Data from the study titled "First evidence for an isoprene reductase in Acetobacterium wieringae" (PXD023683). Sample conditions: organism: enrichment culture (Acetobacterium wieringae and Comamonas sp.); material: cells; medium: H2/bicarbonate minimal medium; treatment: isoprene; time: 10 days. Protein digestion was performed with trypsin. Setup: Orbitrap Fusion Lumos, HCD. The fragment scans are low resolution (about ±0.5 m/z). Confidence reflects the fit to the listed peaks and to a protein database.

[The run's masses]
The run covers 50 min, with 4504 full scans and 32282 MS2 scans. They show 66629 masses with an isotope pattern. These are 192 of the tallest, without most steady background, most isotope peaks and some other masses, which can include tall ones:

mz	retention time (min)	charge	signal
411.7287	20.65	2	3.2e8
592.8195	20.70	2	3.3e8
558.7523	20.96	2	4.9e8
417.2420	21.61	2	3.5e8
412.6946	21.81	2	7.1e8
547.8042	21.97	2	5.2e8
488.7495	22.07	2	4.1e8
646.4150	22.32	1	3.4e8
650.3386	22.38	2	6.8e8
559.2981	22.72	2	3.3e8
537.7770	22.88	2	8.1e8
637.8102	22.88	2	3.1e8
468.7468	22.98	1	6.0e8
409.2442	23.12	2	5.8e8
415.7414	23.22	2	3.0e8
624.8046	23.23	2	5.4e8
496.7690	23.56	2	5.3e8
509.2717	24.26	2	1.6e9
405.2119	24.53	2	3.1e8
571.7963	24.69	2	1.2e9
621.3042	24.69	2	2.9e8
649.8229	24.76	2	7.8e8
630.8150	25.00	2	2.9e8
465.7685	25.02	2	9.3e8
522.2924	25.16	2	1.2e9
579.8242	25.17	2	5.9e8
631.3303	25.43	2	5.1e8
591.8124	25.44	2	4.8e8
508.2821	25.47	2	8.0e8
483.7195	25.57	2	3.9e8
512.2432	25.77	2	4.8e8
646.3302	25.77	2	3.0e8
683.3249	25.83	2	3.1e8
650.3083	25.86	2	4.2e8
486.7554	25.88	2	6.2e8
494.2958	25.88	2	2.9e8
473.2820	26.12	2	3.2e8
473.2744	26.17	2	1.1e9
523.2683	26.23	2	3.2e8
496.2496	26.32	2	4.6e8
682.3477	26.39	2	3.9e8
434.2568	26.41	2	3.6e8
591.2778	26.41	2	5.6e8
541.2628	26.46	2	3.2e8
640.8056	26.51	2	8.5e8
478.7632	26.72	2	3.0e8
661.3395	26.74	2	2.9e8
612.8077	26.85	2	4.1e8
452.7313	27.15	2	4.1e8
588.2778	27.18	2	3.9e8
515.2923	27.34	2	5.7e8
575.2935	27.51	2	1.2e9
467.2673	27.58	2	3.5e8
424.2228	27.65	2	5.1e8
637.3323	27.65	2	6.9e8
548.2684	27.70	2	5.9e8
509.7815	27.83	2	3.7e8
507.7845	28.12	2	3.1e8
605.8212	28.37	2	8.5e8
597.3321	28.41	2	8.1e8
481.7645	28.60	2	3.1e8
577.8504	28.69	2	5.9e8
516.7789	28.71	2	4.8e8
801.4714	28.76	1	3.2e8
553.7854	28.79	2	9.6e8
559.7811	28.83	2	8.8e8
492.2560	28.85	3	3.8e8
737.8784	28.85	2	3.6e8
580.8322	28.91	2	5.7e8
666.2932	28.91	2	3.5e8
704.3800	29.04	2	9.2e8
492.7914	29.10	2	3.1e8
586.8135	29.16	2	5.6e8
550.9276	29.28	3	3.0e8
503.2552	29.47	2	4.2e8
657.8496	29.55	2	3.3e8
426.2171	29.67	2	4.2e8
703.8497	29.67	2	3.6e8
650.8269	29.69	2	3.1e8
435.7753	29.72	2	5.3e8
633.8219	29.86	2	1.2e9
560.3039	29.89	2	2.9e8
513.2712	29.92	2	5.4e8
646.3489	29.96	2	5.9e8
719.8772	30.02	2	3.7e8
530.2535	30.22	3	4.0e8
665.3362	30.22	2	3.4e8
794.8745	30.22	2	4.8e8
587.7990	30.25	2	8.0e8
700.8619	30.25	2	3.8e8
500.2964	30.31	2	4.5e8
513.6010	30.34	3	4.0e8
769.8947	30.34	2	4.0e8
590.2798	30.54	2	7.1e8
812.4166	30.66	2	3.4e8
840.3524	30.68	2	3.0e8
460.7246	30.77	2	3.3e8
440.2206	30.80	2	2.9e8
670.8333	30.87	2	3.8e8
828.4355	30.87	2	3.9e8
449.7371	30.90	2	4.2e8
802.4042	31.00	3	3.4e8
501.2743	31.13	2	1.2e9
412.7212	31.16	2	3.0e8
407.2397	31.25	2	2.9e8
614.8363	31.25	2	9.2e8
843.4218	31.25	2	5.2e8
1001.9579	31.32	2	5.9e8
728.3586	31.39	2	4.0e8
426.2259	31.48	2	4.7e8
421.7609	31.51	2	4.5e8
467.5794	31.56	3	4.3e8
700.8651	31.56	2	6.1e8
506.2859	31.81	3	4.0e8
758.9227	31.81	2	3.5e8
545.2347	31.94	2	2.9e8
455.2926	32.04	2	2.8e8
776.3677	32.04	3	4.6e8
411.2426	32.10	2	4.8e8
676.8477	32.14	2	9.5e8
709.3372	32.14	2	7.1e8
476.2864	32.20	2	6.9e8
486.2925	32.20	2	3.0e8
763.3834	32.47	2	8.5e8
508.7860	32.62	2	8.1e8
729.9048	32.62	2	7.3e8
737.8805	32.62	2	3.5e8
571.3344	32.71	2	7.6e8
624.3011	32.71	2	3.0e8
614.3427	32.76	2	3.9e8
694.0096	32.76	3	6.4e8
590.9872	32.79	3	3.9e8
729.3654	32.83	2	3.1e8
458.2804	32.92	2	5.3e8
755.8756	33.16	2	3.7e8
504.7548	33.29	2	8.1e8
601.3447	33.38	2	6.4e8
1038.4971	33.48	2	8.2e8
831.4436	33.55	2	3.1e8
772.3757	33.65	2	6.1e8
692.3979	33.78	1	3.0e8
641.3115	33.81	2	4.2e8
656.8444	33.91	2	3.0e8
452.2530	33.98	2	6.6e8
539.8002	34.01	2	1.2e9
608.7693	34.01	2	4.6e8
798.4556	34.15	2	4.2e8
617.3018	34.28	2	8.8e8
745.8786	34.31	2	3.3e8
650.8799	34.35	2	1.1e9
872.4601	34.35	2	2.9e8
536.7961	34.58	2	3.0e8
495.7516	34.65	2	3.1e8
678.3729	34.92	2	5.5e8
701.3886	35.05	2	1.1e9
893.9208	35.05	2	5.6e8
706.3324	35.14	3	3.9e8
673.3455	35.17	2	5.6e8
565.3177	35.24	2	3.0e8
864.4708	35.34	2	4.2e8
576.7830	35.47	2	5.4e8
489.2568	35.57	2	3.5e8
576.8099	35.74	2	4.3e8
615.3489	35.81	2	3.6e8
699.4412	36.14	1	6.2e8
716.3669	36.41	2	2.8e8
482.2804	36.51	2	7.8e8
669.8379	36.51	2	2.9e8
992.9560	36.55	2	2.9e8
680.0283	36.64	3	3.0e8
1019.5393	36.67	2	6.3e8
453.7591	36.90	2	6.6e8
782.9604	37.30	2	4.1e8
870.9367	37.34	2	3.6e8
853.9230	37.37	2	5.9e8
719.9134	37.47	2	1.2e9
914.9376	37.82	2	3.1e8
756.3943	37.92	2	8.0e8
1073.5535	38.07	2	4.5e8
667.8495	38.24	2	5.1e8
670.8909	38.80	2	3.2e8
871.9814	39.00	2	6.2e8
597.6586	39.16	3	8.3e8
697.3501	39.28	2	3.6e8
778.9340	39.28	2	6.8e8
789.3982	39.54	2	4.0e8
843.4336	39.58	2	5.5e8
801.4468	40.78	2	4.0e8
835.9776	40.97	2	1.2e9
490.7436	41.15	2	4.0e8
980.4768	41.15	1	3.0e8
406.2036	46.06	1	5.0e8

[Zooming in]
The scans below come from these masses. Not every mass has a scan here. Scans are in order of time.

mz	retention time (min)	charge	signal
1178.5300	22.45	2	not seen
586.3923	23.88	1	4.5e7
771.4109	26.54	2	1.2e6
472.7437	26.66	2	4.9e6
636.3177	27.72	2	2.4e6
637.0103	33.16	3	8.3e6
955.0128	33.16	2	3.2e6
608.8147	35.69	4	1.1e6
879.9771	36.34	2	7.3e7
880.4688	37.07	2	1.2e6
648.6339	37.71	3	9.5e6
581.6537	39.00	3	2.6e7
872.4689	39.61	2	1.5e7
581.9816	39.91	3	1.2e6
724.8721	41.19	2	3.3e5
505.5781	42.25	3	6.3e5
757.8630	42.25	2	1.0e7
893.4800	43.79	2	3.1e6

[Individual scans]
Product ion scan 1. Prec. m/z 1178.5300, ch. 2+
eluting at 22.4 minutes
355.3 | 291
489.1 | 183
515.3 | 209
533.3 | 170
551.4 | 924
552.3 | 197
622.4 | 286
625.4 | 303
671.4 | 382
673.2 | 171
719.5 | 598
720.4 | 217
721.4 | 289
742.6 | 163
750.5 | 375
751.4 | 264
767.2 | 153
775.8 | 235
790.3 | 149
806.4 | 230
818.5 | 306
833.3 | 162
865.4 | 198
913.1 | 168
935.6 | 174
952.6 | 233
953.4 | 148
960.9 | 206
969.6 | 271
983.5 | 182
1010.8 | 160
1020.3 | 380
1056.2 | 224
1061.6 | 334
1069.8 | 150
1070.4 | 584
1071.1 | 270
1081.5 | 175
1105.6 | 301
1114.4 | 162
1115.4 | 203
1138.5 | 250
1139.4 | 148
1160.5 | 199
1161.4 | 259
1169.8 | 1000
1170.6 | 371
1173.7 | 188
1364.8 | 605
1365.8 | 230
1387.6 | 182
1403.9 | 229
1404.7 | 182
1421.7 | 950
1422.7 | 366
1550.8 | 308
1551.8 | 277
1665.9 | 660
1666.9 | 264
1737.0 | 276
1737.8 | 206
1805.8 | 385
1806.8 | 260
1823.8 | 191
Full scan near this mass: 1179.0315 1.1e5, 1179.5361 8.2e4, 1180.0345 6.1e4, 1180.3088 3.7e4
Matches:
  SETTNSADEGPEGESDKAPVHAK: 99%
Peak annotations:
355.3 | 291 = y3
489.1 | 183 = unknown
515.3 | 209 = b5-H2O
533.3 | 170 = b5 or y5-H2O
551.4 | 924 = y5
552.3 | 197 = y5 M+1
622.4 | 286 = y6
625.4 | 303 = unknown
671.4 | 382 = unknown
673.2 | 171 = b7-H2O
719.5 | 598 = unknown
720.4 | 217 = unknown
721.4 | 289 = unknown
742.6 | 163 = unknown
750.5 | 375 = y7
751.4 | 264 = unknown
767.2 | 153 = unknown
775.8 | 235 = unknown
790.3 | 149 = unknown
806.4 | 230 = b8
818.5 | 306 = unknown
833.3 | 162 = unknown
865.4 | 198 = y8
913.1 | 168 = unknown
935.6 | 174 = y9-NH3
952.6 | 233 = y9
953.4 | 148 = y9 M+1
960.9 | 206 = unknown
969.6 | 271 = y19++
983.5 | 182 = unknown
1010.8 | 160 = unknown
1020.3 | 380 = y20++
1056.2 | 224 = unknown
1061.6 | 334 = unknown
1069.8 | 150 = unknown
1070.4 | 584 = y21++
1071.1 | 270 = unknown
1081.5 | 175 = y10
1105.6 | 301 = b22++
1114.4 | 162 = unknown
1115.4 | 203 = unknown
1138.5 | 250 = y11
1139.4 | 148 = y11 M+1
1160.5 | 199 = unknown
1161.4 | 259 = unknown
1169.8 | 1000 = p-H2O++
1170.6 | 371 = unknown
1173.7 | 188 = unknown
1364.8 | 605 = y13
1365.8 | 230 = y13 M+1
1387.6 | 182 = b14-NH3
1403.9 | 229 = unknown
1404.7 | 182 = unknown
1421.7 | 950 = y14
1422.7 | 366 = y14 M+1
1550.8 | 308 = y15
1551.8 | 277 = y15 M+1
1665.9 | 660 = y16
1666.9 | 264 = y16 M+1
1737.0 | 276 = y17
1737.8 | 206 = y17 M+1
1805.8 | 385 = b18
1806.8 | 260 = b18 M+1
1823.8 | 191 = y18

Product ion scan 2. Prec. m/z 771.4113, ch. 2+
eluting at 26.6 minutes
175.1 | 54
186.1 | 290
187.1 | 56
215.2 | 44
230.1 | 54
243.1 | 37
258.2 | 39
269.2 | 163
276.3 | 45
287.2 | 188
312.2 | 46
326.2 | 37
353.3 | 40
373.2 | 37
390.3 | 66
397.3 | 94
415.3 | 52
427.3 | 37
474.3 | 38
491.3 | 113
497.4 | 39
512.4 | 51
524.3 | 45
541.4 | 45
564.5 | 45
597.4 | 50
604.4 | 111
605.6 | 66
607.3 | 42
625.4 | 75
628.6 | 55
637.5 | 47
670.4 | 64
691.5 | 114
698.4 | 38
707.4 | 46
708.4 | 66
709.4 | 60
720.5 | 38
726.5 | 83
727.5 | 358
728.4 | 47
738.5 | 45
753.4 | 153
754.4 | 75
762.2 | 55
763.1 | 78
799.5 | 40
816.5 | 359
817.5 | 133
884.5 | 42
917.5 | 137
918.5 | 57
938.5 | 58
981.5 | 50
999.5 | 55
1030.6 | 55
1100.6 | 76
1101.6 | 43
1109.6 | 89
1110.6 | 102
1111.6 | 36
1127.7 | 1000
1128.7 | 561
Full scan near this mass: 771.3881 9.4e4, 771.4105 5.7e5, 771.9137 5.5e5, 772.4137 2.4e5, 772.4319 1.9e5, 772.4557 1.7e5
Matches:
  GATGKPLTPDITNEK: 99%
Peak annotations:
175.1 | 54 = unknown
186.1 | 290 = unknown
187.1 | 56 = unknown
215.2 | 44 = unknown
230.1 | 54 = b3
243.1 | 37 = unknown
258.2 | 39 = y2-H2O
269.2 | 163 = b4-H2O
276.3 | 45 = y2
287.2 | 188 = b4
312.2 | 46 = unknown
326.2 | 37 = unknown
353.3 | 40 = unknown
373.2 | 37 = y3-NH3
390.3 | 66 = y3
397.3 | 94 = b5-H2O
415.3 | 52 = b5
427.3 | 37 = unknown
474.3 | 38 = y4-NH3
491.3 | 113 = y4
497.4 | 39 = unknown
512.4 | 51 = b6
524.3 | 45 = unknown
541.4 | 45 = unknown
564.5 | 45 = y10++
597.4 | 50 = a7
604.4 | 111 = y5
605.6 | 66 = unknown
607.3 | 42 = b7-H2O
625.4 | 75 = b7
628.6 | 55 = unknown
637.5 | 47 = unknown
670.4 | 64 = unknown
691.5 | 114 = unknown
698.4 | 38 = unknown
707.4 | 46 = y13++
708.4 | 66 = unknown
709.4 | 60 = unknown
720.5 | 38 = unknown
726.5 | 83 = b8
727.5 | 358 = unknown
728.4 | 47 = unknown
738.5 | 45 = unknown
753.4 | 153 = unknown
754.4 | 75 = unknown
762.2 | 55 = unknown
763.1 | 78 = unknown
799.5 | 40 = y7-NH3
816.5 | 359 = y7
817.5 | 133 = y7 M+1
884.5 | 42 = unknown
917.5 | 137 = y8
918.5 | 57 = y8 M+1
938.5 | 58 = b10
981.5 | 50 = unknown
999.5 | 55 = unknown
1030.6 | 55 = y9
1100.6 | 76 = unknown
1101.6 | 43 = unknown
1109.6 | 89 = y10-H2O
1110.6 | 102 = y10-NH3
1111.6 | 36 = y10-NH3 M+1
1127.7 | 1000 = y10
1128.7 | 561 = y10 M+1

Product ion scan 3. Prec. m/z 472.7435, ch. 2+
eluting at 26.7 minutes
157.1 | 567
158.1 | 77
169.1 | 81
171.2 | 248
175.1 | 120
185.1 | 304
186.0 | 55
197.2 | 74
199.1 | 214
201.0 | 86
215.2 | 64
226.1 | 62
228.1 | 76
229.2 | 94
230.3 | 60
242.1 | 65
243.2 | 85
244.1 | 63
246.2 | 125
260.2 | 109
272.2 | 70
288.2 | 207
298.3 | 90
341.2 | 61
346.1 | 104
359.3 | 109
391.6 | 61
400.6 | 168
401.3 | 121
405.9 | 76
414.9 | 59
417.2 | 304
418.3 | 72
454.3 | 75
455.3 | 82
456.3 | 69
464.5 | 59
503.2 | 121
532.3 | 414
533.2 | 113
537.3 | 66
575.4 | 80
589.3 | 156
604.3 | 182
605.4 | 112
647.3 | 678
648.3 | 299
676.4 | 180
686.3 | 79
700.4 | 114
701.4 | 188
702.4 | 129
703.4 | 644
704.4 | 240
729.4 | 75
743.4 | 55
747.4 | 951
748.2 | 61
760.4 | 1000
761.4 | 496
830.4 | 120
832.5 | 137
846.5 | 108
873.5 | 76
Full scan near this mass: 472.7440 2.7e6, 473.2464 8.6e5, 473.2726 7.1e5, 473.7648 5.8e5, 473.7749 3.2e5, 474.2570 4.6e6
Matches:
  ALLDDAGNR: 99%
Peak annotations:
157.1 | 567 = a2 or y1-H2O
158.1 | 77 = unknown
169.1 | 81 = unknown
171.2 | 248 = unknown
175.1 | 120 = y1
185.1 | 304 = b2
186.0 | 55 = unknown
197.2 | 74 = unknown
199.1 | 214 = unknown
201.0 | 86 = unknown
215.2 | 64 = unknown
226.1 | 62 = unknown
228.1 | 76 = unknown
229.2 | 94 = unknown
230.3 | 60 = unknown
242.1 | 65 = unknown
243.2 | 85 = unknown
244.1 | 63 = unknown
246.2 | 125 = unknown
260.2 | 109 = unknown
272.2 | 70 = y2-NH3
288.2 | 207 = unknown
298.3 | 90 = b3
341.2 | 61 = unknown
346.1 | 104 = y3
359.3 | 109 = unknown
391.6 | 61 = unknown
400.6 | 168 = unknown
401.3 | 121 = unknown
405.9 | 76 = unknown
414.9 | 59 = unknown
417.2 | 304 = y4
418.3 | 72 = y4 M+1
454.3 | 75 = unknown
455.3 | 82 = unknown
456.3 | 69 = unknown
464.5 | 59 = unknown
503.2 | 121 = unknown
532.3 | 414 = y5
533.2 | 113 = y5 M+1
537.3 | 66 = unknown
575.4 | 80 = unknown
589.3 | 156 = unknown
604.3 | 182 = unknown
605.4 | 112 = unknown
647.3 | 678 = y6
648.3 | 299 = y6 M+1
676.4 | 180 = unknown
686.3 | 79 = unknown
700.4 | 114 = unknown
701.4 | 188 = unknown
702.4 | 129 = unknown
703.4 | 644 = unknown
704.4 | 240 = unknown
729.4 | 75 = unknown
743.4 | 55 = y7-NH3
747.4 | 951 = unknown
748.2 | 61 = unknown
760.4 | 1000 = y7
761.4 | 496 = y7 M+1
830.4 | 120 = unknown
832.5 | 137 = unknown
846.5 | 108 = unknown
873.5 | 76 = y8

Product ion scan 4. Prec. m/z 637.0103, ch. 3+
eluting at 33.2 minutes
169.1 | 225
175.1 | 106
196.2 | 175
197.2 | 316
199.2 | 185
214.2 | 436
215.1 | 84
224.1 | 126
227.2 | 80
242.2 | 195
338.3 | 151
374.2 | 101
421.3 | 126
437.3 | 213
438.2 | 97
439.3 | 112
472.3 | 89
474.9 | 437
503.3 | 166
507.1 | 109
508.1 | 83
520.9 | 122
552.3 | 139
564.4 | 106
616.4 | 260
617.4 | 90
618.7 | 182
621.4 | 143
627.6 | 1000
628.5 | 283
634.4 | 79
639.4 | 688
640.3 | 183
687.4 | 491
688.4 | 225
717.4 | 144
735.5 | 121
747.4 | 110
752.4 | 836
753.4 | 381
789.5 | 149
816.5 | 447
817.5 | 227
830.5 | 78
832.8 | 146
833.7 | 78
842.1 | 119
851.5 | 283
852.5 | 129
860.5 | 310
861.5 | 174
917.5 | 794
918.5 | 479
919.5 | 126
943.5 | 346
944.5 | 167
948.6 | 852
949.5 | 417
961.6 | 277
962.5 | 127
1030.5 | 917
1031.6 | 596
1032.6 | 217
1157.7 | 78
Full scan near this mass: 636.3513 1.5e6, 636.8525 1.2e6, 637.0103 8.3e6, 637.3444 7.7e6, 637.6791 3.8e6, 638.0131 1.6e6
Matches:
  IIAEHGPAATPVLSDYVR: 99%
Peak annotations:
169.1 | 225 = unknown
175.1 | 106 = y1
196.2 | 175 = unknown
197.2 | 316 = unknown
199.2 | 185 = a2
214.2 | 436 = unknown
215.1 | 84 = unknown
224.1 | 126 = unknown
227.2 | 80 = b2
242.2 | 195 = unknown
338.3 | 151 = unknown
374.2 | 101 = unknown
421.3 | 126 = unknown
437.3 | 213 = y3
438.2 | 97 = unknown
439.3 | 112 = unknown
472.3 | 89 = b10-H2O++
474.9 | 437 = y8++
503.3 | 166 = unknown
507.1 | 109 = unknown
508.1 | 83 = unknown
520.9 | 122 = b11-H2O++
552.3 | 139 = y4
564.4 | 106 = b5
616.4 | 260 = unknown
617.4 | 90 = unknown
618.7 | 182 = unknown
621.4 | 143 = b6
627.6 | 1000 = unknown
628.5 | 283 = unknown
634.4 | 79 = unknown
639.4 | 688 = y5
640.3 | 183 = y5 M+1
687.4 | 491 = unknown
688.4 | 225 = unknown
717.4 | 144 = unknown
735.5 | 121 = y6-NH3
747.4 | 110 = unknown
752.4 | 836 = y6
753.4 | 381 = y6 M+1
789.5 | 149 = b8
816.5 | 447 = unknown
817.5 | 227 = unknown
830.5 | 78 = unknown
832.8 | 146 = unknown
833.7 | 78 = unknown
842.1 | 119 = y16++
851.5 | 283 = y7
852.5 | 129 = y7 M+1
860.5 | 310 = b9
861.5 | 174 = b9 M+1
917.5 | 794 = unknown
918.5 | 479 = unknown
919.5 | 126 = unknown
943.5 | 346 = b10-H2O
944.5 | 167 = b10-H2O M+1
948.6 | 852 = y8
949.5 | 417 = y8 M+1
961.6 | 277 = b10
962.5 | 127 = b10 M+1
1030.5 | 917 = unknown
1031.6 | 596 = unknown
1032.6 | 217 = unknown
1157.7 | 78 = b12

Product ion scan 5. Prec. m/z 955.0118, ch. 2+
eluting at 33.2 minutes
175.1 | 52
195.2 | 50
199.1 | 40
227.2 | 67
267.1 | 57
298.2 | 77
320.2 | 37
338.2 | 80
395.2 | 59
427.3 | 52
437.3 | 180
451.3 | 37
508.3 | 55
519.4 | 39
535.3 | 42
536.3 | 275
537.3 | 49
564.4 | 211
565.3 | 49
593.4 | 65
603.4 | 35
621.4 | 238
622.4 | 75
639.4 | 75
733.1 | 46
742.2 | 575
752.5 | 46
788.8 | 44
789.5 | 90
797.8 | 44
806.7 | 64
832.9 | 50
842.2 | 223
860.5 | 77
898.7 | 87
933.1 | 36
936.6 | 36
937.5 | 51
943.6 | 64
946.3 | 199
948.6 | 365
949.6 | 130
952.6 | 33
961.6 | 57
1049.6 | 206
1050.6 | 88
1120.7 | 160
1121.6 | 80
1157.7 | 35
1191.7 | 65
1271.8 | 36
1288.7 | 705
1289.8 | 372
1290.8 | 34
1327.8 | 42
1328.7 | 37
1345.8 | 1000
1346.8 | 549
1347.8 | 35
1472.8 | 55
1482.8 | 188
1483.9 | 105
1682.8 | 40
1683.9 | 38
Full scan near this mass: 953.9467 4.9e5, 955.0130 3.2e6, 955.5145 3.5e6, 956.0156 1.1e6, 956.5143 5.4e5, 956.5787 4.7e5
Same neutral mass as scan 4, in a different charge state and at about the same time. Shared peaks include scan 4's b10, b12, y1, y3, y5, y6, y8 and y16++.
Matches:
  IIAEHGPAATPVLSDYVR: 99%
Peak annotations:
175.1 | 52 = y1
195.2 | 50 = unknown
199.1 | 40 = a2
227.2 | 67 = b2
267.1 | 57 = unknown
298.2 | 77 = b3
320.2 | 37 = unknown
338.2 | 80 = unknown
395.2 | 59 = unknown
427.3 | 52 = b4
437.3 | 180 = y3
451.3 | 37 = unknown
508.3 | 55 = unknown
519.4 | 39 = unknown
535.3 | 42 = y4-NH3
536.3 | 275 = a5
537.3 | 49 = unknown
564.4 | 211 = b5
565.3 | 49 = b5 M+1
593.4 | 65 = a6
603.4 | 35 = b6-H2O
621.4 | 238 = b6
622.4 | 75 = b6 M+1
639.4 | 75 = y5
733.1 | 46 = unknown
742.2 | 575 = y14++
752.5 | 46 = y6
788.8 | 44 = unknown
789.5 | 90 = b8
797.8 | 44 = unknown
806.7 | 64 = y15++
832.9 | 50 = unknown
842.2 | 223 = y16++
860.5 | 77 = b9
898.7 | 87 = y17++
933.1 | 36 = unknown
936.6 | 36 = unknown
937.5 | 51 = unknown
943.6 | 64 = b10-H2O
946.3 | 199 = p-H2O++
948.6 | 365 = y8
949.6 | 130 = y8 M+1
952.6 | 33 = unknown
961.6 | 57 = b10
1049.6 | 206 = y9
1050.6 | 88 = y9 M+1
1120.7 | 160 = y10
1121.6 | 80 = y10 M+1
1157.7 | 35 = b12
1191.7 | 65 = y11
1271.8 | 36 = y12-NH3
1288.7 | 705 = y12
1289.8 | 372 = y12 M+1
1290.8 | 34 = unknown
1327.8 | 42 = y13-H2O
1328.7 | 37 = unknown
1345.8 | 1000 = y13
1346.8 | 549 = y13 M+1
1347.8 | 35 = unknown
1472.8 | 55 = b15
1482.8 | 188 = y14
1483.9 | 105 = y14 M+1
1682.8 | 40 = y16
1683.9 | 38 = y16 M+1

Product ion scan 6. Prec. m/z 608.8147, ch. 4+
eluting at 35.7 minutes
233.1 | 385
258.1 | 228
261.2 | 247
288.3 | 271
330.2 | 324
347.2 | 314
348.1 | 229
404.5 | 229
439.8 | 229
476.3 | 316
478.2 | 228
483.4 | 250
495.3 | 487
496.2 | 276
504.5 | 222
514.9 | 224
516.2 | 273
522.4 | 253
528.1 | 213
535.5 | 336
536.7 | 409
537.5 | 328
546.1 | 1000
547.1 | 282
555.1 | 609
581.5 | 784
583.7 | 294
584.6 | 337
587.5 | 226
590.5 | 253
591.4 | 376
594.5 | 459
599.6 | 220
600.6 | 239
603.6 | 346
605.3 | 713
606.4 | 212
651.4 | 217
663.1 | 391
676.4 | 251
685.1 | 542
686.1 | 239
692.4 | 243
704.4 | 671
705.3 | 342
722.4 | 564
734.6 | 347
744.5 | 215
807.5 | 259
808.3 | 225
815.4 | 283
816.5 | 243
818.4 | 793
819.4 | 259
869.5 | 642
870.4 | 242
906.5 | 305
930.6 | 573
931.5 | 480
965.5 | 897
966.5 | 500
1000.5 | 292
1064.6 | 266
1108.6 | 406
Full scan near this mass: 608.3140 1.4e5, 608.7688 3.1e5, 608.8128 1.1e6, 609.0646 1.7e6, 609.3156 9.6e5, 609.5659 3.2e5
Matches:
  KAHELDLVTTPYVFNVEEAEK: 99%
Peak annotations:
233.1 | 385 = unknown
258.1 | 228 = y2-H2O
261.2 | 247 = unknown
288.3 | 271 = unknown
330.2 | 324 = unknown
347.2 | 314 = y3
348.1 | 229 = unknown
404.5 | 229 = b7++
439.8 | 229 = unknown
476.3 | 316 = y4
478.2 | 228 = unknown
483.4 | 250 = y8++
495.3 | 487 = unknown
496.2 | 276 = unknown
504.5 | 222 = b9++
514.9 | 224 = unknown
516.2 | 273 = unknown
522.4 | 253 = unknown
528.1 | 213 = unknown
535.5 | 336 = unknown
536.7 | 409 = unknown
537.5 | 328 = unknown
546.1 | 1000 = unknown
547.1 | 282 = unknown
555.1 | 609 = b10++
581.5 | 784 = unknown
583.7 | 294 = unknown
584.6 | 337 = unknown
587.5 | 226 = unknown
590.5 | 253 = unknown
591.4 | 376 = unknown
594.5 | 459 = unknown
599.6 | 220 = unknown
600.6 | 239 = unknown
603.6 | 346 = b11++
605.3 | 713 = y5
606.4 | 212 = y5 M+1
651.4 | 217 = unknown
663.1 | 391 = y11++
676.4 | 251 = unknown
685.1 | 542 = b12++
686.1 | 239 = unknown
692.4 | 243 = unknown
704.4 | 671 = y6
705.3 | 342 = y6 M+1
722.4 | 564 = unknown
734.6 | 347 = b13++
744.5 | 215 = unknown
807.5 | 259 = b7
808.3 | 225 = unknown
815.4 | 283 = unknown
816.5 | 243 = unknown
818.4 | 793 = y7
819.4 | 259 = y7 M+1
869.5 | 642 = unknown
870.4 | 242 = unknown
906.5 | 305 = b8
930.6 | 573 = unknown
931.5 | 480 = unknown
965.5 | 897 = y8
966.5 | 500 = y8 M+1
1000.5 | 292 = unknown
1064.6 | 266 = y9
1108.6 | 406 = b10

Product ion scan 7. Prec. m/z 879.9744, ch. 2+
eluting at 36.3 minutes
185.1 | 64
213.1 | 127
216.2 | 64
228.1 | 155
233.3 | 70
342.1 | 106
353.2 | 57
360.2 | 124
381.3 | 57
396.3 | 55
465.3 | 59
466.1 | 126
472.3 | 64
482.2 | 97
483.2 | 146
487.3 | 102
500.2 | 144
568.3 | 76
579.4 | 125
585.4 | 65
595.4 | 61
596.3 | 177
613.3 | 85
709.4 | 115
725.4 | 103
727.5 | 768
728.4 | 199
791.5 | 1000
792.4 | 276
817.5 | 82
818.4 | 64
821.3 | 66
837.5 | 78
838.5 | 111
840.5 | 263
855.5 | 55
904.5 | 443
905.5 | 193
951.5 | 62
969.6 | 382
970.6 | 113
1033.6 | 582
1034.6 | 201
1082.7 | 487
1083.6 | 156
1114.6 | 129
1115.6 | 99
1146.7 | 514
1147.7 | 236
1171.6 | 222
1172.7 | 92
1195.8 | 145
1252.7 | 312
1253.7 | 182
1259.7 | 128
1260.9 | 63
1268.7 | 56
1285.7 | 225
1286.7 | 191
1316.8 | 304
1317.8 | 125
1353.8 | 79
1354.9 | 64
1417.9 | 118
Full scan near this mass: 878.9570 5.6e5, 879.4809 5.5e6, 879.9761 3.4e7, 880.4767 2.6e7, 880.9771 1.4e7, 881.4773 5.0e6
Matches:
  INNTGLLEIPM(+15.99)GTTLR: 99%
Peak annotations:
185.1 | 64 = unknown
213.1 | 127 = unknown
216.2 | 64 = unknown
228.1 | 155 = b2
233.3 | 70 = unknown
342.1 | 106 = b3
353.2 | 57 = unknown
360.2 | 124 = unknown
381.3 | 57 = unknown
396.3 | 55 = unknown
465.3 | 59 = unknown
466.1 | 126 = unknown
472.3 | 64 = unknown
482.2 | 97 = b5-H2O
483.2 | 146 = b5-NH3
487.3 | 102 = unknown
500.2 | 144 = b5
568.3 | 76 = unknown
579.4 | 125 = unknown
585.4 | 65 = a6
595.4 | 61 = b6-H2O
596.3 | 177 = b6-NH3
613.3 | 85 = b6
709.4 | 115 = b7-NH3
725.4 | 103 = unknown
727.5 | 768 = unknown
728.4 | 199 = unknown
791.5 | 1000 = y7
792.4 | 276 = y7 M+1
817.5 | 82 = unknown
818.4 | 64 = unknown
821.3 | 66 = unknown
837.5 | 78 = b8-H2O
838.5 | 111 = b8-NH3
840.5 | 263 = unknown
855.5 | 55 = b8
904.5 | 443 = y8
905.5 | 193 = y8 M+1
951.5 | 62 = b9-NH3
969.6 | 382 = unknown
970.6 | 113 = unknown
1033.6 | 582 = y9
1034.6 | 201 = y9 M+1
1082.7 | 487 = unknown
1083.6 | 156 = unknown
1114.6 | 129 = unknown
1115.6 | 99 = unknown
1146.7 | 514 = y10
1147.7 | 236 = y10 M+1
1171.6 | 222 = unknown
1172.7 | 92 = unknown
1195.8 | 145 = unknown
1252.7 | 312 = b12-NH3
1253.7 | 182 = b12-NH3 M+1
1259.7 | 128 = y11
1260.9 | 63 = y11 M+1
1268.7 | 56 = unknown
1285.7 | 225 = unknown
1286.7 | 191 = unknown
1316.8 | 304 = y12
1317.8 | 125 = y12 M+1
1353.8 | 79 = b13-NH3
1354.9 | 64 = b13-NH3 M+1
1417.9 | 118 = y13

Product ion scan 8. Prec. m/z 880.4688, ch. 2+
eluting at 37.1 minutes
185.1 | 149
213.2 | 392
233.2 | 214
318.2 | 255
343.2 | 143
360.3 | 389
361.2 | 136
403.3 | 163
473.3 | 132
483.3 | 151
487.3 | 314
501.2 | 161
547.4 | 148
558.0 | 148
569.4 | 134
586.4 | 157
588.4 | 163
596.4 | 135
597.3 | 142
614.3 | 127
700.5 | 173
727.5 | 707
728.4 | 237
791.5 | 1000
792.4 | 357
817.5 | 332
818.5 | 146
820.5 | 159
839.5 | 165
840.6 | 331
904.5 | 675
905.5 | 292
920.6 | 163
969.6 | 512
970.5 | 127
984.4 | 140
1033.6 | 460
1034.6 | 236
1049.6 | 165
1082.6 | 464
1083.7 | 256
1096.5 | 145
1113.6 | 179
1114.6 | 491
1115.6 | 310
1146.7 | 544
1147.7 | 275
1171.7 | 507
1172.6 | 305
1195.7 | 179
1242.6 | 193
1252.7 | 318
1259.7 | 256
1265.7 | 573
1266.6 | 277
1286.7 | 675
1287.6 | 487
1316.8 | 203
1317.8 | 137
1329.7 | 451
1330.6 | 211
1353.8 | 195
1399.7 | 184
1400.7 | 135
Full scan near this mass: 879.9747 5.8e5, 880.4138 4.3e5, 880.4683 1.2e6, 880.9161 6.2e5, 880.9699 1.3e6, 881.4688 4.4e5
Relative to scan 7, this peptide measures about 0.99 Da heavier. Shared peaks include scan 7's y7, y8, y9, y10, y11 and y12.
Matches:
  IN(+0.98)NTGLLEIPM(+15.99)GTTLR: 75%
  INN(+0.98)TGLLEIPM(+15.99)GTTLR: 25%
Peak annotations (first sequence):
185.1 | 149 = unknown
213.2 | 392 = unknown
233.2 | 214 = unknown
318.2 | 255 = unknown
343.2 | 143 = b3
360.3 | 389 = unknown
361.2 | 136 = unknown
403.3 | 163 = unknown
473.3 | 132 = a5 or y4-NH3
483.3 | 151 = b5-H2O
487.3 | 314 = unknown
501.2 | 161 = b5
547.4 | 148 = y5
558.0 | 148 = unknown
569.4 | 134 = unknown
586.4 | 157 = a6
588.4 | 163 = unknown
596.4 | 135 = b6-H2O
597.3 | 142 = b6-NH3
614.3 | 127 = b6
700.5 | 173 = unknown
727.5 | 707 = b7
728.4 | 237 = b7 M+1
791.5 | 1000 = y7
792.4 | 357 = y7 M+1
817.5 | 332 = unknown
818.5 | 146 = unknown
820.5 | 159 = unknown
839.5 | 165 = b8-NH3
840.6 | 331 = unknown
904.5 | 675 = y8
905.5 | 292 = y8 M+1
920.6 | 163 = unknown
969.6 | 512 = b9
970.5 | 127 = b9 M+1
984.4 | 140 = unknown
1033.6 | 460 = y9
1034.6 | 236 = y9 M+1
1049.6 | 165 = b10-NH3
1082.6 | 464 = unknown
1083.7 | 256 = unknown
1096.5 | 145 = unknown
1113.6 | 179 = unknown
1114.6 | 491 = unknown
1115.6 | 310 = unknown
1146.7 | 544 = y10
1147.7 | 275 = y10 M+1
1171.7 | 507 = unknown
1172.6 | 305 = unknown
1195.7 | 179 = b11-H2O
1242.6 | 193 = unknown
1252.7 | 318 = unknown
1259.7 | 256 = y11
1265.7 | 573 = unknown
1266.6 | 277 = unknown
1286.7 | 675 = unknown
1287.6 | 487 = unknown
1316.8 | 203 = y12
1317.8 | 137 = y12 M+1
1329.7 | 451 = unknown
1330.6 | 211 = unknown
1353.8 | 195 = unknown
1399.7 | 184 = unknown
1400.7 | 135 = unknown

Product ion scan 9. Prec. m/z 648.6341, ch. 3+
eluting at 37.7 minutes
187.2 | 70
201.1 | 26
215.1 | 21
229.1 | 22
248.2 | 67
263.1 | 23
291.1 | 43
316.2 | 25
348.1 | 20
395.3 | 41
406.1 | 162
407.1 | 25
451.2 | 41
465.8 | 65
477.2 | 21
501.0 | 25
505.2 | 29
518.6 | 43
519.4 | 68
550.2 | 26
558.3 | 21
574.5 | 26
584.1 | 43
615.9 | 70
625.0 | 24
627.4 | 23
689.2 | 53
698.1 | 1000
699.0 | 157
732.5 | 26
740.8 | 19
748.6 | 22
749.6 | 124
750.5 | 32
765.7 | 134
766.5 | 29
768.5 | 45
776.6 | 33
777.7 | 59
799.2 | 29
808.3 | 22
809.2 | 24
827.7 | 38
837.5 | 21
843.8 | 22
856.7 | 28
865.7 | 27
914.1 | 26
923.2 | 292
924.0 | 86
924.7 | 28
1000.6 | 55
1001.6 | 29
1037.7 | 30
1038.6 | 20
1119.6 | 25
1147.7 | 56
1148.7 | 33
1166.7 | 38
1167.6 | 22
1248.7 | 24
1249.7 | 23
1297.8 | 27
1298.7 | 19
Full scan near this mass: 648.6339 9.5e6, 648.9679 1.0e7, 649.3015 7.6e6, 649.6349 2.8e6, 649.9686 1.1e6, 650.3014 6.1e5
Matches:
  EGYVQISEIFTETANNE: 65%
Peak annotations:
187.2 | 70 = b2
201.1 | 26 = unknown
215.1 | 21 = unknown
229.1 | 22 = unknown
248.2 | 67 = unknown
263.1 | 23 = unknown
291.1 | 43 = unknown
316.2 | 25 = unknown
348.1 | 20 = unknown
395.3 | 41 = unknown
406.1 | 162 = unknown
407.1 | 25 = unknown
451.2 | 41 = unknown
465.8 | 65 = unknown
477.2 | 21 = unknown
501.0 | 25 = unknown
505.2 | 29 = unknown
518.6 | 43 = unknown
519.4 | 68 = unknown
550.2 | 26 = unknown
558.3 | 21 = unknown
574.5 | 26 = unknown
584.1 | 43 = unknown
615.9 | 70 = unknown
625.0 | 24 = unknown
627.4 | 23 = unknown
689.2 | 53 = unknown
698.1 | 1000 = unknown
699.0 | 157 = unknown
732.5 | 26 = unknown
740.8 | 19 = unknown
748.6 | 22 = unknown
749.6 | 124 = b13++
750.5 | 32 = unknown
765.7 | 134 = unknown
766.5 | 29 = unknown
768.5 | 45 = unknown
776.6 | 33 = unknown
777.7 | 59 = unknown
799.2 | 29 = unknown
808.3 | 22 = unknown
809.2 | 24 = unknown
827.7 | 38 = unknown
837.5 | 21 = unknown
843.8 | 22 = unknown
856.7 | 28 = unknown
865.7 | 27 = unknown
914.1 | 26 = unknown
923.2 | 292 = unknown
924.0 | 86 = unknown
924.7 | 28 = unknown
1000.6 | 55 = unknown
1001.6 | 29 = unknown
1037.7 | 30 = unknown
1038.6 | 20 = y9
1119.6 | 25 = unknown
1147.7 | 56 = unknown
1148.7 | 33 = unknown
1166.7 | 38 = b10
1167.6 | 22 = unknown
1248.7 | 24 = unknown
1249.7 | 23 = unknown
1297.8 | 27 = unknown
1298.7 | 19 = unknown

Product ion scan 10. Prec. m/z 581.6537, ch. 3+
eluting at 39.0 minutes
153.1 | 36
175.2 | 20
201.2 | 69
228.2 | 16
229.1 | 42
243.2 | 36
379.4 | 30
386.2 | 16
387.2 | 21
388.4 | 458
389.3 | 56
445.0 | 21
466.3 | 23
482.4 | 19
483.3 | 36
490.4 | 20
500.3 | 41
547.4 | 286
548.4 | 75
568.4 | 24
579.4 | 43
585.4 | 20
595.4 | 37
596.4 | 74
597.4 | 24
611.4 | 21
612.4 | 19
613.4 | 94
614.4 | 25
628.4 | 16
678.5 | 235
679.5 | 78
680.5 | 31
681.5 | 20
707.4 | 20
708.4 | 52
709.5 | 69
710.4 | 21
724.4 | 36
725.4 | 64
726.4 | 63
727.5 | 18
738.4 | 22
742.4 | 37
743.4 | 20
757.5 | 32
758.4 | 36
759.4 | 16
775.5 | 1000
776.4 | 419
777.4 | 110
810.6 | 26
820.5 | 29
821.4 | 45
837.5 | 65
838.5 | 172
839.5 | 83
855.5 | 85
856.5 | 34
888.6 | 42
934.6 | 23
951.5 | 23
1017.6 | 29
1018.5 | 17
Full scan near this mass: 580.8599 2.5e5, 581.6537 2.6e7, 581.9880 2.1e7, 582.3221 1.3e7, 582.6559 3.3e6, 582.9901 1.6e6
Compared with scan 7, this peptide measures about 15.99 Da lighter. The peaks in common include scan 7's b2, b5, b6 and b8. Moved by the same mass: scan 7's y7 to 775.5, y8 to 888.6, y9 to 1017.6.
Matches:
  INNTGLLEIPMGTTLR: 99%
Peak annotations:
153.1 | 36 = unknown
175.2 | 20 = y1
201.2 | 69 = unknown
228.2 | 16 = b2
229.1 | 42 = unknown
243.2 | 36 = unknown
379.4 | 30 = unknown
386.2 | 16 = unknown
387.2 | 21 = unknown
388.4 | 458 = y7++
389.3 | 56 = unknown
445.0 | 21 = y8++
466.3 | 23 = unknown
482.4 | 19 = unknown
483.3 | 36 = b5-NH3
490.4 | 20 = y4
500.3 | 41 = b5
547.4 | 286 = y5
548.4 | 75 = y5 M+1
568.4 | 24 = unknown
579.4 | 43 = unknown
585.4 | 20 = a6
595.4 | 37 = b6-H2O
596.4 | 74 = b6-NH3
597.4 | 24 = b6-NH3 M+1
611.4 | 21 = unknown
612.4 | 19 = unknown
613.4 | 94 = b6
614.4 | 25 = b6 M+1
628.4 | 16 = unknown
678.5 | 235 = y6
679.5 | 78 = y6 M+1
680.5 | 31 = unknown
681.5 | 20 = unknown
707.4 | 20 = unknown
708.4 | 52 = b7-H2O
709.5 | 69 = b7-NH3
710.4 | 21 = b7-NH3 M+1
724.4 | 36 = unknown
725.4 | 64 = unknown
726.4 | 63 = unknown
727.5 | 18 = unknown
738.4 | 22 = unknown
742.4 | 37 = unknown
743.4 | 20 = unknown
757.5 | 32 = y7-H2O
758.4 | 36 = unknown
759.4 | 16 = unknown
775.5 | 1000 = y7
776.4 | 419 = y7 M+1
777.4 | 110 = unknown
810.6 | 26 = unknown
820.5 | 29 = unknown
821.4 | 45 = unknown
837.5 | 65 = b8-H2O
838.5 | 172 = b8-NH3
839.5 | 83 = b8-NH3 M+1
855.5 | 85 = b8
856.5 | 34 = b8 M+1
888.6 | 42 = y8
934.6 | 23 = unknown
951.5 | 23 = b9-NH3
1017.6 | 29 = y9
1018.5 | 17 = y9 M+1

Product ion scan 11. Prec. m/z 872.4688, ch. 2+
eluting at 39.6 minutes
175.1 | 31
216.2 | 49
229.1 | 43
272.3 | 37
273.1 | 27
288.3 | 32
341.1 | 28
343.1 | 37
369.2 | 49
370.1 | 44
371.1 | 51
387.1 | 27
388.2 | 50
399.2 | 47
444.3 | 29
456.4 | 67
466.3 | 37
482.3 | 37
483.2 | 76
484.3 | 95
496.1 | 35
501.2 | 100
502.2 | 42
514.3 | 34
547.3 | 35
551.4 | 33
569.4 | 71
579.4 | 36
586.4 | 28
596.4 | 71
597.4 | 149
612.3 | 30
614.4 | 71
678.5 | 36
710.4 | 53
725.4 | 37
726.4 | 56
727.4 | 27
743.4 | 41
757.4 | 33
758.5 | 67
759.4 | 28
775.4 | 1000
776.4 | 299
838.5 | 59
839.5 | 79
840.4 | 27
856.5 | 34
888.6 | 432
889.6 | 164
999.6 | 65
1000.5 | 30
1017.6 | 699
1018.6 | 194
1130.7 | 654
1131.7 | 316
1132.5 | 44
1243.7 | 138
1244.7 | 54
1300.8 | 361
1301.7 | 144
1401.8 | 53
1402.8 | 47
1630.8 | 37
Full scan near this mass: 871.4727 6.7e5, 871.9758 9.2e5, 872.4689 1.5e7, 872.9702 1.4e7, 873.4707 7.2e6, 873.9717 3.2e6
Compared with scan 10, this peptide measures about 0.98 Da heavier. The peaks in common include scan 10's y1, y5, y6, y7, y8 and y9.
Matches:
  IN(+0.98)NTGLLEIPMGTTLR: 98%
Peak annotations:
175.1 | 31 = y1
216.2 | 49 = unknown
229.1 | 43 = b2
272.3 | 37 = unknown
273.1 | 27 = unknown
288.3 | 32 = y2
341.1 | 28 = unknown
343.1 | 37 = b3
369.2 | 49 = unknown
370.1 | 44 = unknown
371.1 | 51 = unknown
387.1 | 27 = unknown
388.2 | 50 = unknown
399.2 | 47 = unknown
444.3 | 29 = b4
456.4 | 67 = unknown
466.3 | 37 = unknown
482.3 | 37 = unknown
483.2 | 76 = b5-H2O
484.3 | 95 = b5-NH3
496.1 | 35 = unknown
501.2 | 100 = b5
502.2 | 42 = b5 M+1
514.3 | 34 = unknown
547.3 | 35 = y5
551.4 | 33 = unknown
569.4 | 71 = unknown
579.4 | 36 = unknown
586.4 | 28 = a6
596.4 | 71 = b6-H2O
597.4 | 149 = b6-NH3
612.3 | 30 = unknown
614.4 | 71 = b6
678.5 | 36 = y6
710.4 | 53 = b7-NH3
725.4 | 37 = unknown
726.4 | 56 = unknown
727.4 | 27 = unknown
743.4 | 41 = unknown
757.4 | 33 = y7-H2O
758.5 | 67 = unknown
759.4 | 28 = unknown
775.4 | 1000 = y7
776.4 | 299 = y7 M+1
838.5 | 59 = b8-H2O
839.5 | 79 = b8-NH3
840.4 | 27 = b8-NH3 M+1
856.5 | 34 = b8
888.6 | 432 = y8
889.6 | 164 = y8 M+1
999.6 | 65 = y9-H2O
1000.5 | 30 = unknown
1017.6 | 699 = y9
1018.6 | 194 = y9 M+1
1130.7 | 654 = y10
1131.7 | 316 = y10 M+1
1132.5 | 44 = unknown
1243.7 | 138 = y11
1244.7 | 54 = y11 M+1
1300.8 | 361 = y12
1301.7 | 144 = y12 M+1
1401.8 | 53 = y13
1402.8 | 47 = y13 M+1
1630.8 | 37 = y15

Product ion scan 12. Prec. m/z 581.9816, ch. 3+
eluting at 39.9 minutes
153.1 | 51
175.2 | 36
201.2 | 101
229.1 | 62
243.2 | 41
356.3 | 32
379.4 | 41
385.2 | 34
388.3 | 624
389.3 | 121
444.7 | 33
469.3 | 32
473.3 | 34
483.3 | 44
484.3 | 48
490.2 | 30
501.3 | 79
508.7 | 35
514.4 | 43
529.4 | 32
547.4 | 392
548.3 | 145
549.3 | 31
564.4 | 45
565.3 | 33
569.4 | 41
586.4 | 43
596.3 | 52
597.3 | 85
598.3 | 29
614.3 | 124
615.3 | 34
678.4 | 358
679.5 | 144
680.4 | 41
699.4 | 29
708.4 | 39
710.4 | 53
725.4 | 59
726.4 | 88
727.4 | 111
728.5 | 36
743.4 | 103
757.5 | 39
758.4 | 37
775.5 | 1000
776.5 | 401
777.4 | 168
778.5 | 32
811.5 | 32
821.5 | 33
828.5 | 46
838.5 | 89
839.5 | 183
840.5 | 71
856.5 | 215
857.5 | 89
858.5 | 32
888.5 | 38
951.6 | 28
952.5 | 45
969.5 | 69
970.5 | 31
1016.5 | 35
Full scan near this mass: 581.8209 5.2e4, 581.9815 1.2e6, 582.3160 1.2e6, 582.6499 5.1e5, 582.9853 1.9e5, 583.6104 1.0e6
The same neutral mass as scan 11, at another charge and at about the same time. The peaks in common include scan 11's b5, b6, b8, y1, y5, y6, y7 and y8.
Matches:
  IN(+0.98)NTGLLEIPMGTTLR: 95%
Peak annotations:
153.1 | 51 = unknown
175.2 | 36 = y1
201.2 | 101 = a2
229.1 | 62 = b2
243.2 | 41 = unknown
356.3 | 32 = unknown
379.4 | 41 = unknown
385.2 | 34 = unknown
388.3 | 624 = y7++
389.3 | 121 = y3
444.7 | 33 = unknown
469.3 | 32 = unknown
473.3 | 34 = unknown
483.3 | 44 = b5-H2O
484.3 | 48 = unknown
490.2 | 30 = unknown
501.3 | 79 = b5
508.7 | 35 = unknown
514.4 | 43 = unknown
529.4 | 32 = y5-H2O
547.4 | 392 = y5
548.3 | 145 = y5 M+1
549.3 | 31 = unknown
564.4 | 45 = unknown
565.3 | 33 = unknown
569.4 | 41 = unknown
586.4 | 43 = a6
596.3 | 52 = b6-H2O
597.3 | 85 = b6-NH3
598.3 | 29 = b6-NH3 M+1
614.3 | 124 = b6
615.3 | 34 = b6 M+1
678.4 | 358 = y6
679.5 | 144 = y6 M+1
680.4 | 41 = unknown
699.4 | 29 = unknown
708.4 | 39 = unknown
710.4 | 53 = b7-NH3
725.4 | 59 = unknown
726.4 | 88 = unknown
727.4 | 111 = b7
728.5 | 36 = b7 M+1
743.4 | 103 = unknown
757.5 | 39 = y7-H2O
758.4 | 37 = unknown
775.5 | 1000 = y7
776.5 | 401 = y7 M+1
777.4 | 168 = unknown
778.5 | 32 = unknown
811.5 | 32 = unknown
821.5 | 33 = unknown
828.5 | 46 = unknown
838.5 | 89 = b8-H2O
839.5 | 183 = b8-NH3
840.5 | 71 = b8-NH3 M+1
856.5 | 215 = b8
857.5 | 89 = b8 M+1
858.5 | 32 = unknown
888.5 | 38 = y8
951.6 | 28 = b9-H2O
952.5 | 45 = b9-NH3
969.5 | 69 = b9
970.5 | 31 = b9 M+1
1016.5 | 35 = unknown

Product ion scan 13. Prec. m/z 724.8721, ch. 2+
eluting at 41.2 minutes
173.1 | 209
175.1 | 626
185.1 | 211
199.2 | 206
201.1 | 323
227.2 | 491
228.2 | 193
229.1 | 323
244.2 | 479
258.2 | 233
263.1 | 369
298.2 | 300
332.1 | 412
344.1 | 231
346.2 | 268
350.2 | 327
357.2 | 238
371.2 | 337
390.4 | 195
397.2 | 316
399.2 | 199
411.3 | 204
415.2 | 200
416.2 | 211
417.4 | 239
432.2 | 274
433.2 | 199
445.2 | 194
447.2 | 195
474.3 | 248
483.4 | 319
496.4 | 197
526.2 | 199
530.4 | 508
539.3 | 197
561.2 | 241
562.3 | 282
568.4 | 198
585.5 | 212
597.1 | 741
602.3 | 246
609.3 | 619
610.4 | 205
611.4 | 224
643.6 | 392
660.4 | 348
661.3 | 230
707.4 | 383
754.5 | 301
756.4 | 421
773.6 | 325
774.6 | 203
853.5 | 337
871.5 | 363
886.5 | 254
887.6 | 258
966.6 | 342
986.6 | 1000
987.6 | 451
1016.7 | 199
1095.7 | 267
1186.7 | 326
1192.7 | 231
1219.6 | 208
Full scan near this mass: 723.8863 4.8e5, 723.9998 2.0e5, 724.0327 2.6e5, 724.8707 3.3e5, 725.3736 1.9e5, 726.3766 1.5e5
Matches:
  FDSIDDLINQIR: 99%
Peak annotations:
173.1 | 209 = unknown
175.1 | 626 = y1
185.1 | 211 = unknown
199.2 | 206 = unknown
201.1 | 323 = unknown
227.2 | 491 = unknown
228.2 | 193 = unknown
229.1 | 323 = unknown
244.2 | 479 = unknown
258.2 | 233 = unknown
263.1 | 369 = b2
298.2 | 300 = unknown
332.1 | 412 = b3-H2O
344.1 | 231 = unknown
346.2 | 268 = unknown
350.2 | 327 = b3
357.2 | 238 = unknown
371.2 | 337 = unknown
390.4 | 195 = unknown
397.2 | 316 = unknown
399.2 | 199 = y3-NH3
411.3 | 204 = unknown
415.2 | 200 = unknown
416.2 | 211 = y3
417.4 | 239 = unknown
432.2 | 274 = unknown
433.2 | 199 = unknown
445.2 | 194 = b4-H2O
447.2 | 195 = unknown
474.3 | 248 = unknown
483.4 | 319 = unknown
496.4 | 197 = unknown
526.2 | 199 = unknown
530.4 | 508 = y4
539.3 | 197 = unknown
561.2 | 241 = unknown
562.3 | 282 = unknown
568.4 | 198 = unknown
585.5 | 212 = unknown
597.1 | 741 = unknown
602.3 | 246 = unknown
609.3 | 619 = unknown
610.4 | 205 = unknown
611.4 | 224 = unknown
643.6 | 392 = y5
660.4 | 348 = unknown
661.3 | 230 = unknown
707.4 | 383 = unknown
754.5 | 301 = unknown
756.4 | 421 = y6
773.6 | 325 = unknown
774.6 | 203 = unknown
853.5 | 337 = unknown
871.5 | 363 = y7
886.5 | 254 = unknown
887.6 | 258 = unknown
966.6 | 342 = unknown
986.6 | 1000 = y8
987.6 | 451 = y8 M+1
1016.7 | 199 = unknown
1095.7 | 267 = unknown
1186.7 | 326 = y10
1192.7 | 231 = unknown
1219.6 | 208 = unknown

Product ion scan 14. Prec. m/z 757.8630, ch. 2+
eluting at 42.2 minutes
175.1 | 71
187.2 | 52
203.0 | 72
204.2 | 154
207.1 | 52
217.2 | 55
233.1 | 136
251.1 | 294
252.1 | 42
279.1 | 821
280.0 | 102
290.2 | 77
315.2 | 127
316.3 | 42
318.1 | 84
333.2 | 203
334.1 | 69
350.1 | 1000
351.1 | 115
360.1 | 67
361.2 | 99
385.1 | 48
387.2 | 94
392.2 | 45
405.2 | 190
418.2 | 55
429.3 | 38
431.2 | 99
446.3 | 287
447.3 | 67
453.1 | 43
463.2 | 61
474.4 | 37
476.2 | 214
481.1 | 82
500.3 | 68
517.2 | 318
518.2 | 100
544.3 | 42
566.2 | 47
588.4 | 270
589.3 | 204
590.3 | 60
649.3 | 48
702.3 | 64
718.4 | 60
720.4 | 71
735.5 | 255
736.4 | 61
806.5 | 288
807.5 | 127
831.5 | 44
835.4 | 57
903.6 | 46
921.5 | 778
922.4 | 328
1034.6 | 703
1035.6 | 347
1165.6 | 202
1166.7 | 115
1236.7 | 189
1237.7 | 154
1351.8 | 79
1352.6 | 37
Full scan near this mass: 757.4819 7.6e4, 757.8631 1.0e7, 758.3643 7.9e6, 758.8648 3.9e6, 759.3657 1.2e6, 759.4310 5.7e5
Matches:
  YDAMLDAFAALEGK: 99%
Peak annotations:
175.1 | 71 = unknown
187.2 | 52 = y2-NH3
203.0 | 72 = unknown
204.2 | 154 = y2
207.1 | 52 = unknown
217.2 | 55 = unknown
233.1 | 136 = unknown
251.1 | 294 = a2
252.1 | 42 = unknown
279.1 | 821 = b2
280.0 | 102 = unknown
290.2 | 77 = unknown
315.2 | 127 = y3-H2O
316.3 | 42 = unknown
318.1 | 84 = unknown
333.2 | 203 = y3
334.1 | 69 = unknown
350.1 | 1000 = b3
351.1 | 115 = b3 M+1
360.1 | 67 = unknown
361.2 | 99 = unknown
385.1 | 48 = unknown
387.2 | 94 = unknown
392.2 | 45 = unknown
405.2 | 190 = unknown
418.2 | 55 = unknown
429.3 | 38 = y4-NH3
431.2 | 99 = unknown
446.3 | 287 = y4
447.3 | 67 = y4 M+1
453.1 | 43 = unknown
463.2 | 61 = b4-H2O
474.4 | 37 = unknown
476.2 | 214 = unknown
481.1 | 82 = b4
500.3 | 68 = y5-NH3
517.2 | 318 = y5
518.2 | 100 = y5 M+1
544.3 | 42 = unknown
566.2 | 47 = a5
588.4 | 270 = y6
589.3 | 204 = unknown
590.3 | 60 = unknown
649.3 | 48 = unknown
702.3 | 64 = unknown
718.4 | 60 = y7-NH3
720.4 | 71 = unknown
735.5 | 255 = y7
736.4 | 61 = y7 M+1
806.5 | 288 = y8
807.5 | 127 = y8 M+1
831.5 | 44 = unknown
835.4 | 57 = unknown
903.6 | 46 = y9-H2O
921.5 | 778 = y9
922.4 | 328 = y9 M+1
1034.6 | 703 = y10
1035.6 | 347 = y10 M+1
1165.6 | 202 = y11
1166.7 | 115 = y11 M+1
1236.7 | 189 = y12
1237.7 | 154 = y12 M+1
1351.8 | 79 = y13
1352.6 | 37 = y13 M+1

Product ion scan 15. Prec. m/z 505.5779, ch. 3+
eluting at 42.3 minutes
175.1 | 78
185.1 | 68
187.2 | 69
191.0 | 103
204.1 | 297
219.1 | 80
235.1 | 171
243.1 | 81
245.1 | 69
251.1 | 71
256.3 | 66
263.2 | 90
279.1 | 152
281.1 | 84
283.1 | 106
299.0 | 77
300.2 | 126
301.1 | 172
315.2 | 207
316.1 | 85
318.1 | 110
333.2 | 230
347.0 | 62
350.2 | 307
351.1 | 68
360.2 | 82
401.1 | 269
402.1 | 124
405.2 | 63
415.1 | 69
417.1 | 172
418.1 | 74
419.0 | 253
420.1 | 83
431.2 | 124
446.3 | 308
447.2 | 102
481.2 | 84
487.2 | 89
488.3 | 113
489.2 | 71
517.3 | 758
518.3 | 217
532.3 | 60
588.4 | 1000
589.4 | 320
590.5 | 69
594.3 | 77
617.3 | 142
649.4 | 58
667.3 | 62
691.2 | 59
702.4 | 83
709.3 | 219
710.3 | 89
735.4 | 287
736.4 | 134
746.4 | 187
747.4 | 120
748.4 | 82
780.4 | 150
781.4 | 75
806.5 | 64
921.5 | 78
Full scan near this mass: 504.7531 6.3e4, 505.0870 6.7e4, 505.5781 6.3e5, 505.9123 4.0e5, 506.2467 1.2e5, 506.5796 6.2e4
The same neutral mass as scan 14, in a different charge state and at about the same time. Shared peaks include scan 14's y2, y3, y4, y5, y6, y7, y8 and y9.
Matches:
  YDAMLDAFAALEGK: 99%
Peak annotations:
175.1 | 78 = unknown
185.1 | 68 = unknown
187.2 | 69 = y2-NH3
191.0 | 103 = unknown
204.1 | 297 = y2
219.1 | 80 = unknown
235.1 | 171 = unknown
243.1 | 81 = unknown
245.1 | 69 = unknown
251.1 | 71 = a2
256.3 | 66 = unknown
263.2 | 90 = unknown
279.1 | 152 = b2
281.1 | 84 = unknown
283.1 | 106 = unknown
299.0 | 77 = unknown
300.2 | 126 = unknown
301.1 | 172 = unknown
315.2 | 207 = y3-H2O
316.1 | 85 = unknown
318.1 | 110 = unknown
333.2 | 230 = y3
347.0 | 62 = unknown
350.2 | 307 = b3
351.1 | 68 = b3 M+1
360.2 | 82 = unknown
401.1 | 269 = unknown
402.1 | 124 = unknown
405.2 | 63 = unknown
415.1 | 69 = unknown
417.1 | 172 = unknown
418.1 | 74 = unknown
419.0 | 253 = unknown
420.1 | 83 = unknown
431.2 | 124 = unknown
446.3 | 308 = y4
447.2 | 102 = y4 M+1
481.2 | 84 = b4
487.2 | 89 = unknown
488.3 | 113 = unknown
489.2 | 71 = unknown
517.3 | 758 = y5
518.3 | 217 = y5 M+1
532.3 | 60 = unknown
588.4 | 1000 = y6
589.4 | 320 = y6 M+1
590.5 | 69 = unknown
594.3 | 77 = b5
617.3 | 142 = unknown
649.4 | 58 = unknown
667.3 | 62 = y13-H2O++
691.2 | 59 = b6-H2O
702.4 | 83 = unknown
709.3 | 219 = b6
710.3 | 89 = b6 M+1
735.4 | 287 = y7
736.4 | 134 = y7 M+1
746.4 | 187 = unknown
747.4 | 120 = unknown
748.4 | 82 = unknown
780.4 | 150 = b7
781.4 | 75 = b7 M+1
806.5 | 64 = y8
921.5 | 78 = y9

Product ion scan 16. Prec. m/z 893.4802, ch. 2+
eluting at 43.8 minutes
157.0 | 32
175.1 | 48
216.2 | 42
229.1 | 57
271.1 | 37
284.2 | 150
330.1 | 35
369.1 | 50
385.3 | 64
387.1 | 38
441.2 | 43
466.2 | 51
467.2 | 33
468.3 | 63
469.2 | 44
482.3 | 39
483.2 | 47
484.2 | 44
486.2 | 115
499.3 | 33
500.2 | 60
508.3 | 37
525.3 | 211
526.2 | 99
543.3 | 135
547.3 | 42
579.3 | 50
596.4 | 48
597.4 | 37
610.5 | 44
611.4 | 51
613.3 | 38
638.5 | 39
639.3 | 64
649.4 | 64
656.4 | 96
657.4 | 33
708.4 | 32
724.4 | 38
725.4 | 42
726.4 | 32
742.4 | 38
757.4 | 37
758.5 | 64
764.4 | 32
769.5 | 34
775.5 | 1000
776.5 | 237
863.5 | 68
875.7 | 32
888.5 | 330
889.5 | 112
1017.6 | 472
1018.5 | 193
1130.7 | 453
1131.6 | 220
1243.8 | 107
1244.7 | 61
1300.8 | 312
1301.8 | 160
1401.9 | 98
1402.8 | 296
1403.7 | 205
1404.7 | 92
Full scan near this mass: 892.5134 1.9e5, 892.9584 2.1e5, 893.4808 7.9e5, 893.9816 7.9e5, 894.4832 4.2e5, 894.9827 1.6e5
Relative to scan 10, this peptide measures about 43.01 Da heavier. The peaks in common include scan 10's y1, y5, y7, y8 and y9. Moved by the same mass: that scan's b2 to 271.1, b5 to 543.3, b6 to 656.4.
Matches:
  (+43.01)-INNTGLLEIPMGTTLR: 85%
Peak annotations:
157.0 | 32 = unknown
175.1 | 48 = y1
216.2 | 42 = unknown
229.1 | 57 = unknown
271.1 | 37 = b2
284.2 | 150 = unknown
330.1 | 35 = unknown
369.1 | 50 = unknown
385.3 | 64 = b3
387.1 | 38 = unknown
441.2 | 43 = unknown
466.2 | 51 = unknown
467.2 | 33 = unknown
468.3 | 63 = b4-H2O
469.2 | 44 = unknown
482.3 | 39 = unknown
483.2 | 47 = unknown
484.2 | 44 = unknown
486.2 | 115 = b4
499.3 | 33 = unknown
500.2 | 60 = unknown
508.3 | 37 = unknown
525.3 | 211 = b5-H2O
526.2 | 99 = unknown
543.3 | 135 = b5
547.3 | 42 = y5
579.3 | 50 = unknown
596.4 | 48 = unknown
597.4 | 37 = unknown
610.5 | 44 = unknown
611.4 | 51 = unknown
613.3 | 38 = unknown
638.5 | 39 = b6-H2O
639.3 | 64 = b6-NH3
649.4 | 64 = unknown
656.4 | 96 = b6
657.4 | 33 = b6 M+1
708.4 | 32 = unknown
724.4 | 38 = unknown
725.4 | 42 = unknown
726.4 | 32 = unknown
742.4 | 38 = unknown
757.4 | 37 = y7-H2O
758.5 | 64 = unknown
764.4 | 32 = unknown
769.5 | 34 = b7
775.5 | 1000 = y7
776.5 | 237 = y7 M+1
863.5 | 68 = unknown
875.7 | 32 = unknown
888.5 | 330 = y8
889.5 | 112 = y8 M+1
1017.6 | 472 = y9
1018.5 | 193 = y9 M+1
1130.7 | 453 = y10
1131.6 | 220 = y10 M+1
1243.8 | 107 = y11
1244.7 | 61 = y11 M+1
1300.8 | 312 = y12
1301.8 | 160 = y12 M+1
1401.9 | 98 = y13
1402.8 | 296 = unknown
1403.7 | 205 = unknown
1404.7 | 92 = unknown

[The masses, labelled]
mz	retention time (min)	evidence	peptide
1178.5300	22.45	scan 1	SETTNSADEGPEGESDKAPVHAK
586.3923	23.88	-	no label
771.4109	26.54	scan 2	GATGKPLTPDITNEK
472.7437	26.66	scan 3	ALLDDAGNR
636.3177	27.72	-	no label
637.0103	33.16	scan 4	IIAEHGPAATPVLSDYVR
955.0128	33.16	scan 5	IIAEHGPAATPVLSDYVR
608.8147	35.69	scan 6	KAHELDLVTTPYVFNVEEAEK
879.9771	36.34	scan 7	INNTGLLEIPM(+15.99)GTTLR
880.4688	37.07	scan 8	IN(+0.98)NTGLLEIPM(+15.99)GTTLR (site uncertain)
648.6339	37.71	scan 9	EGYVQISEIFTETANNE (uncertain)
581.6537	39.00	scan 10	INNTGLLEIPMGTTLR
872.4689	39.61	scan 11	IN(+0.98)NTGLLEIPMGTTLR
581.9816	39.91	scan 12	IN(+0.98)NTGLLEIPMGTTLR
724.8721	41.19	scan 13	FDSIDDLINQIR
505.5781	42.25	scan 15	YDAMLDAFAALEGK
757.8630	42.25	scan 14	YDAMLDAFAALEGK
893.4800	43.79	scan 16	(+43.01)-INNTGLLEIPMGTTLR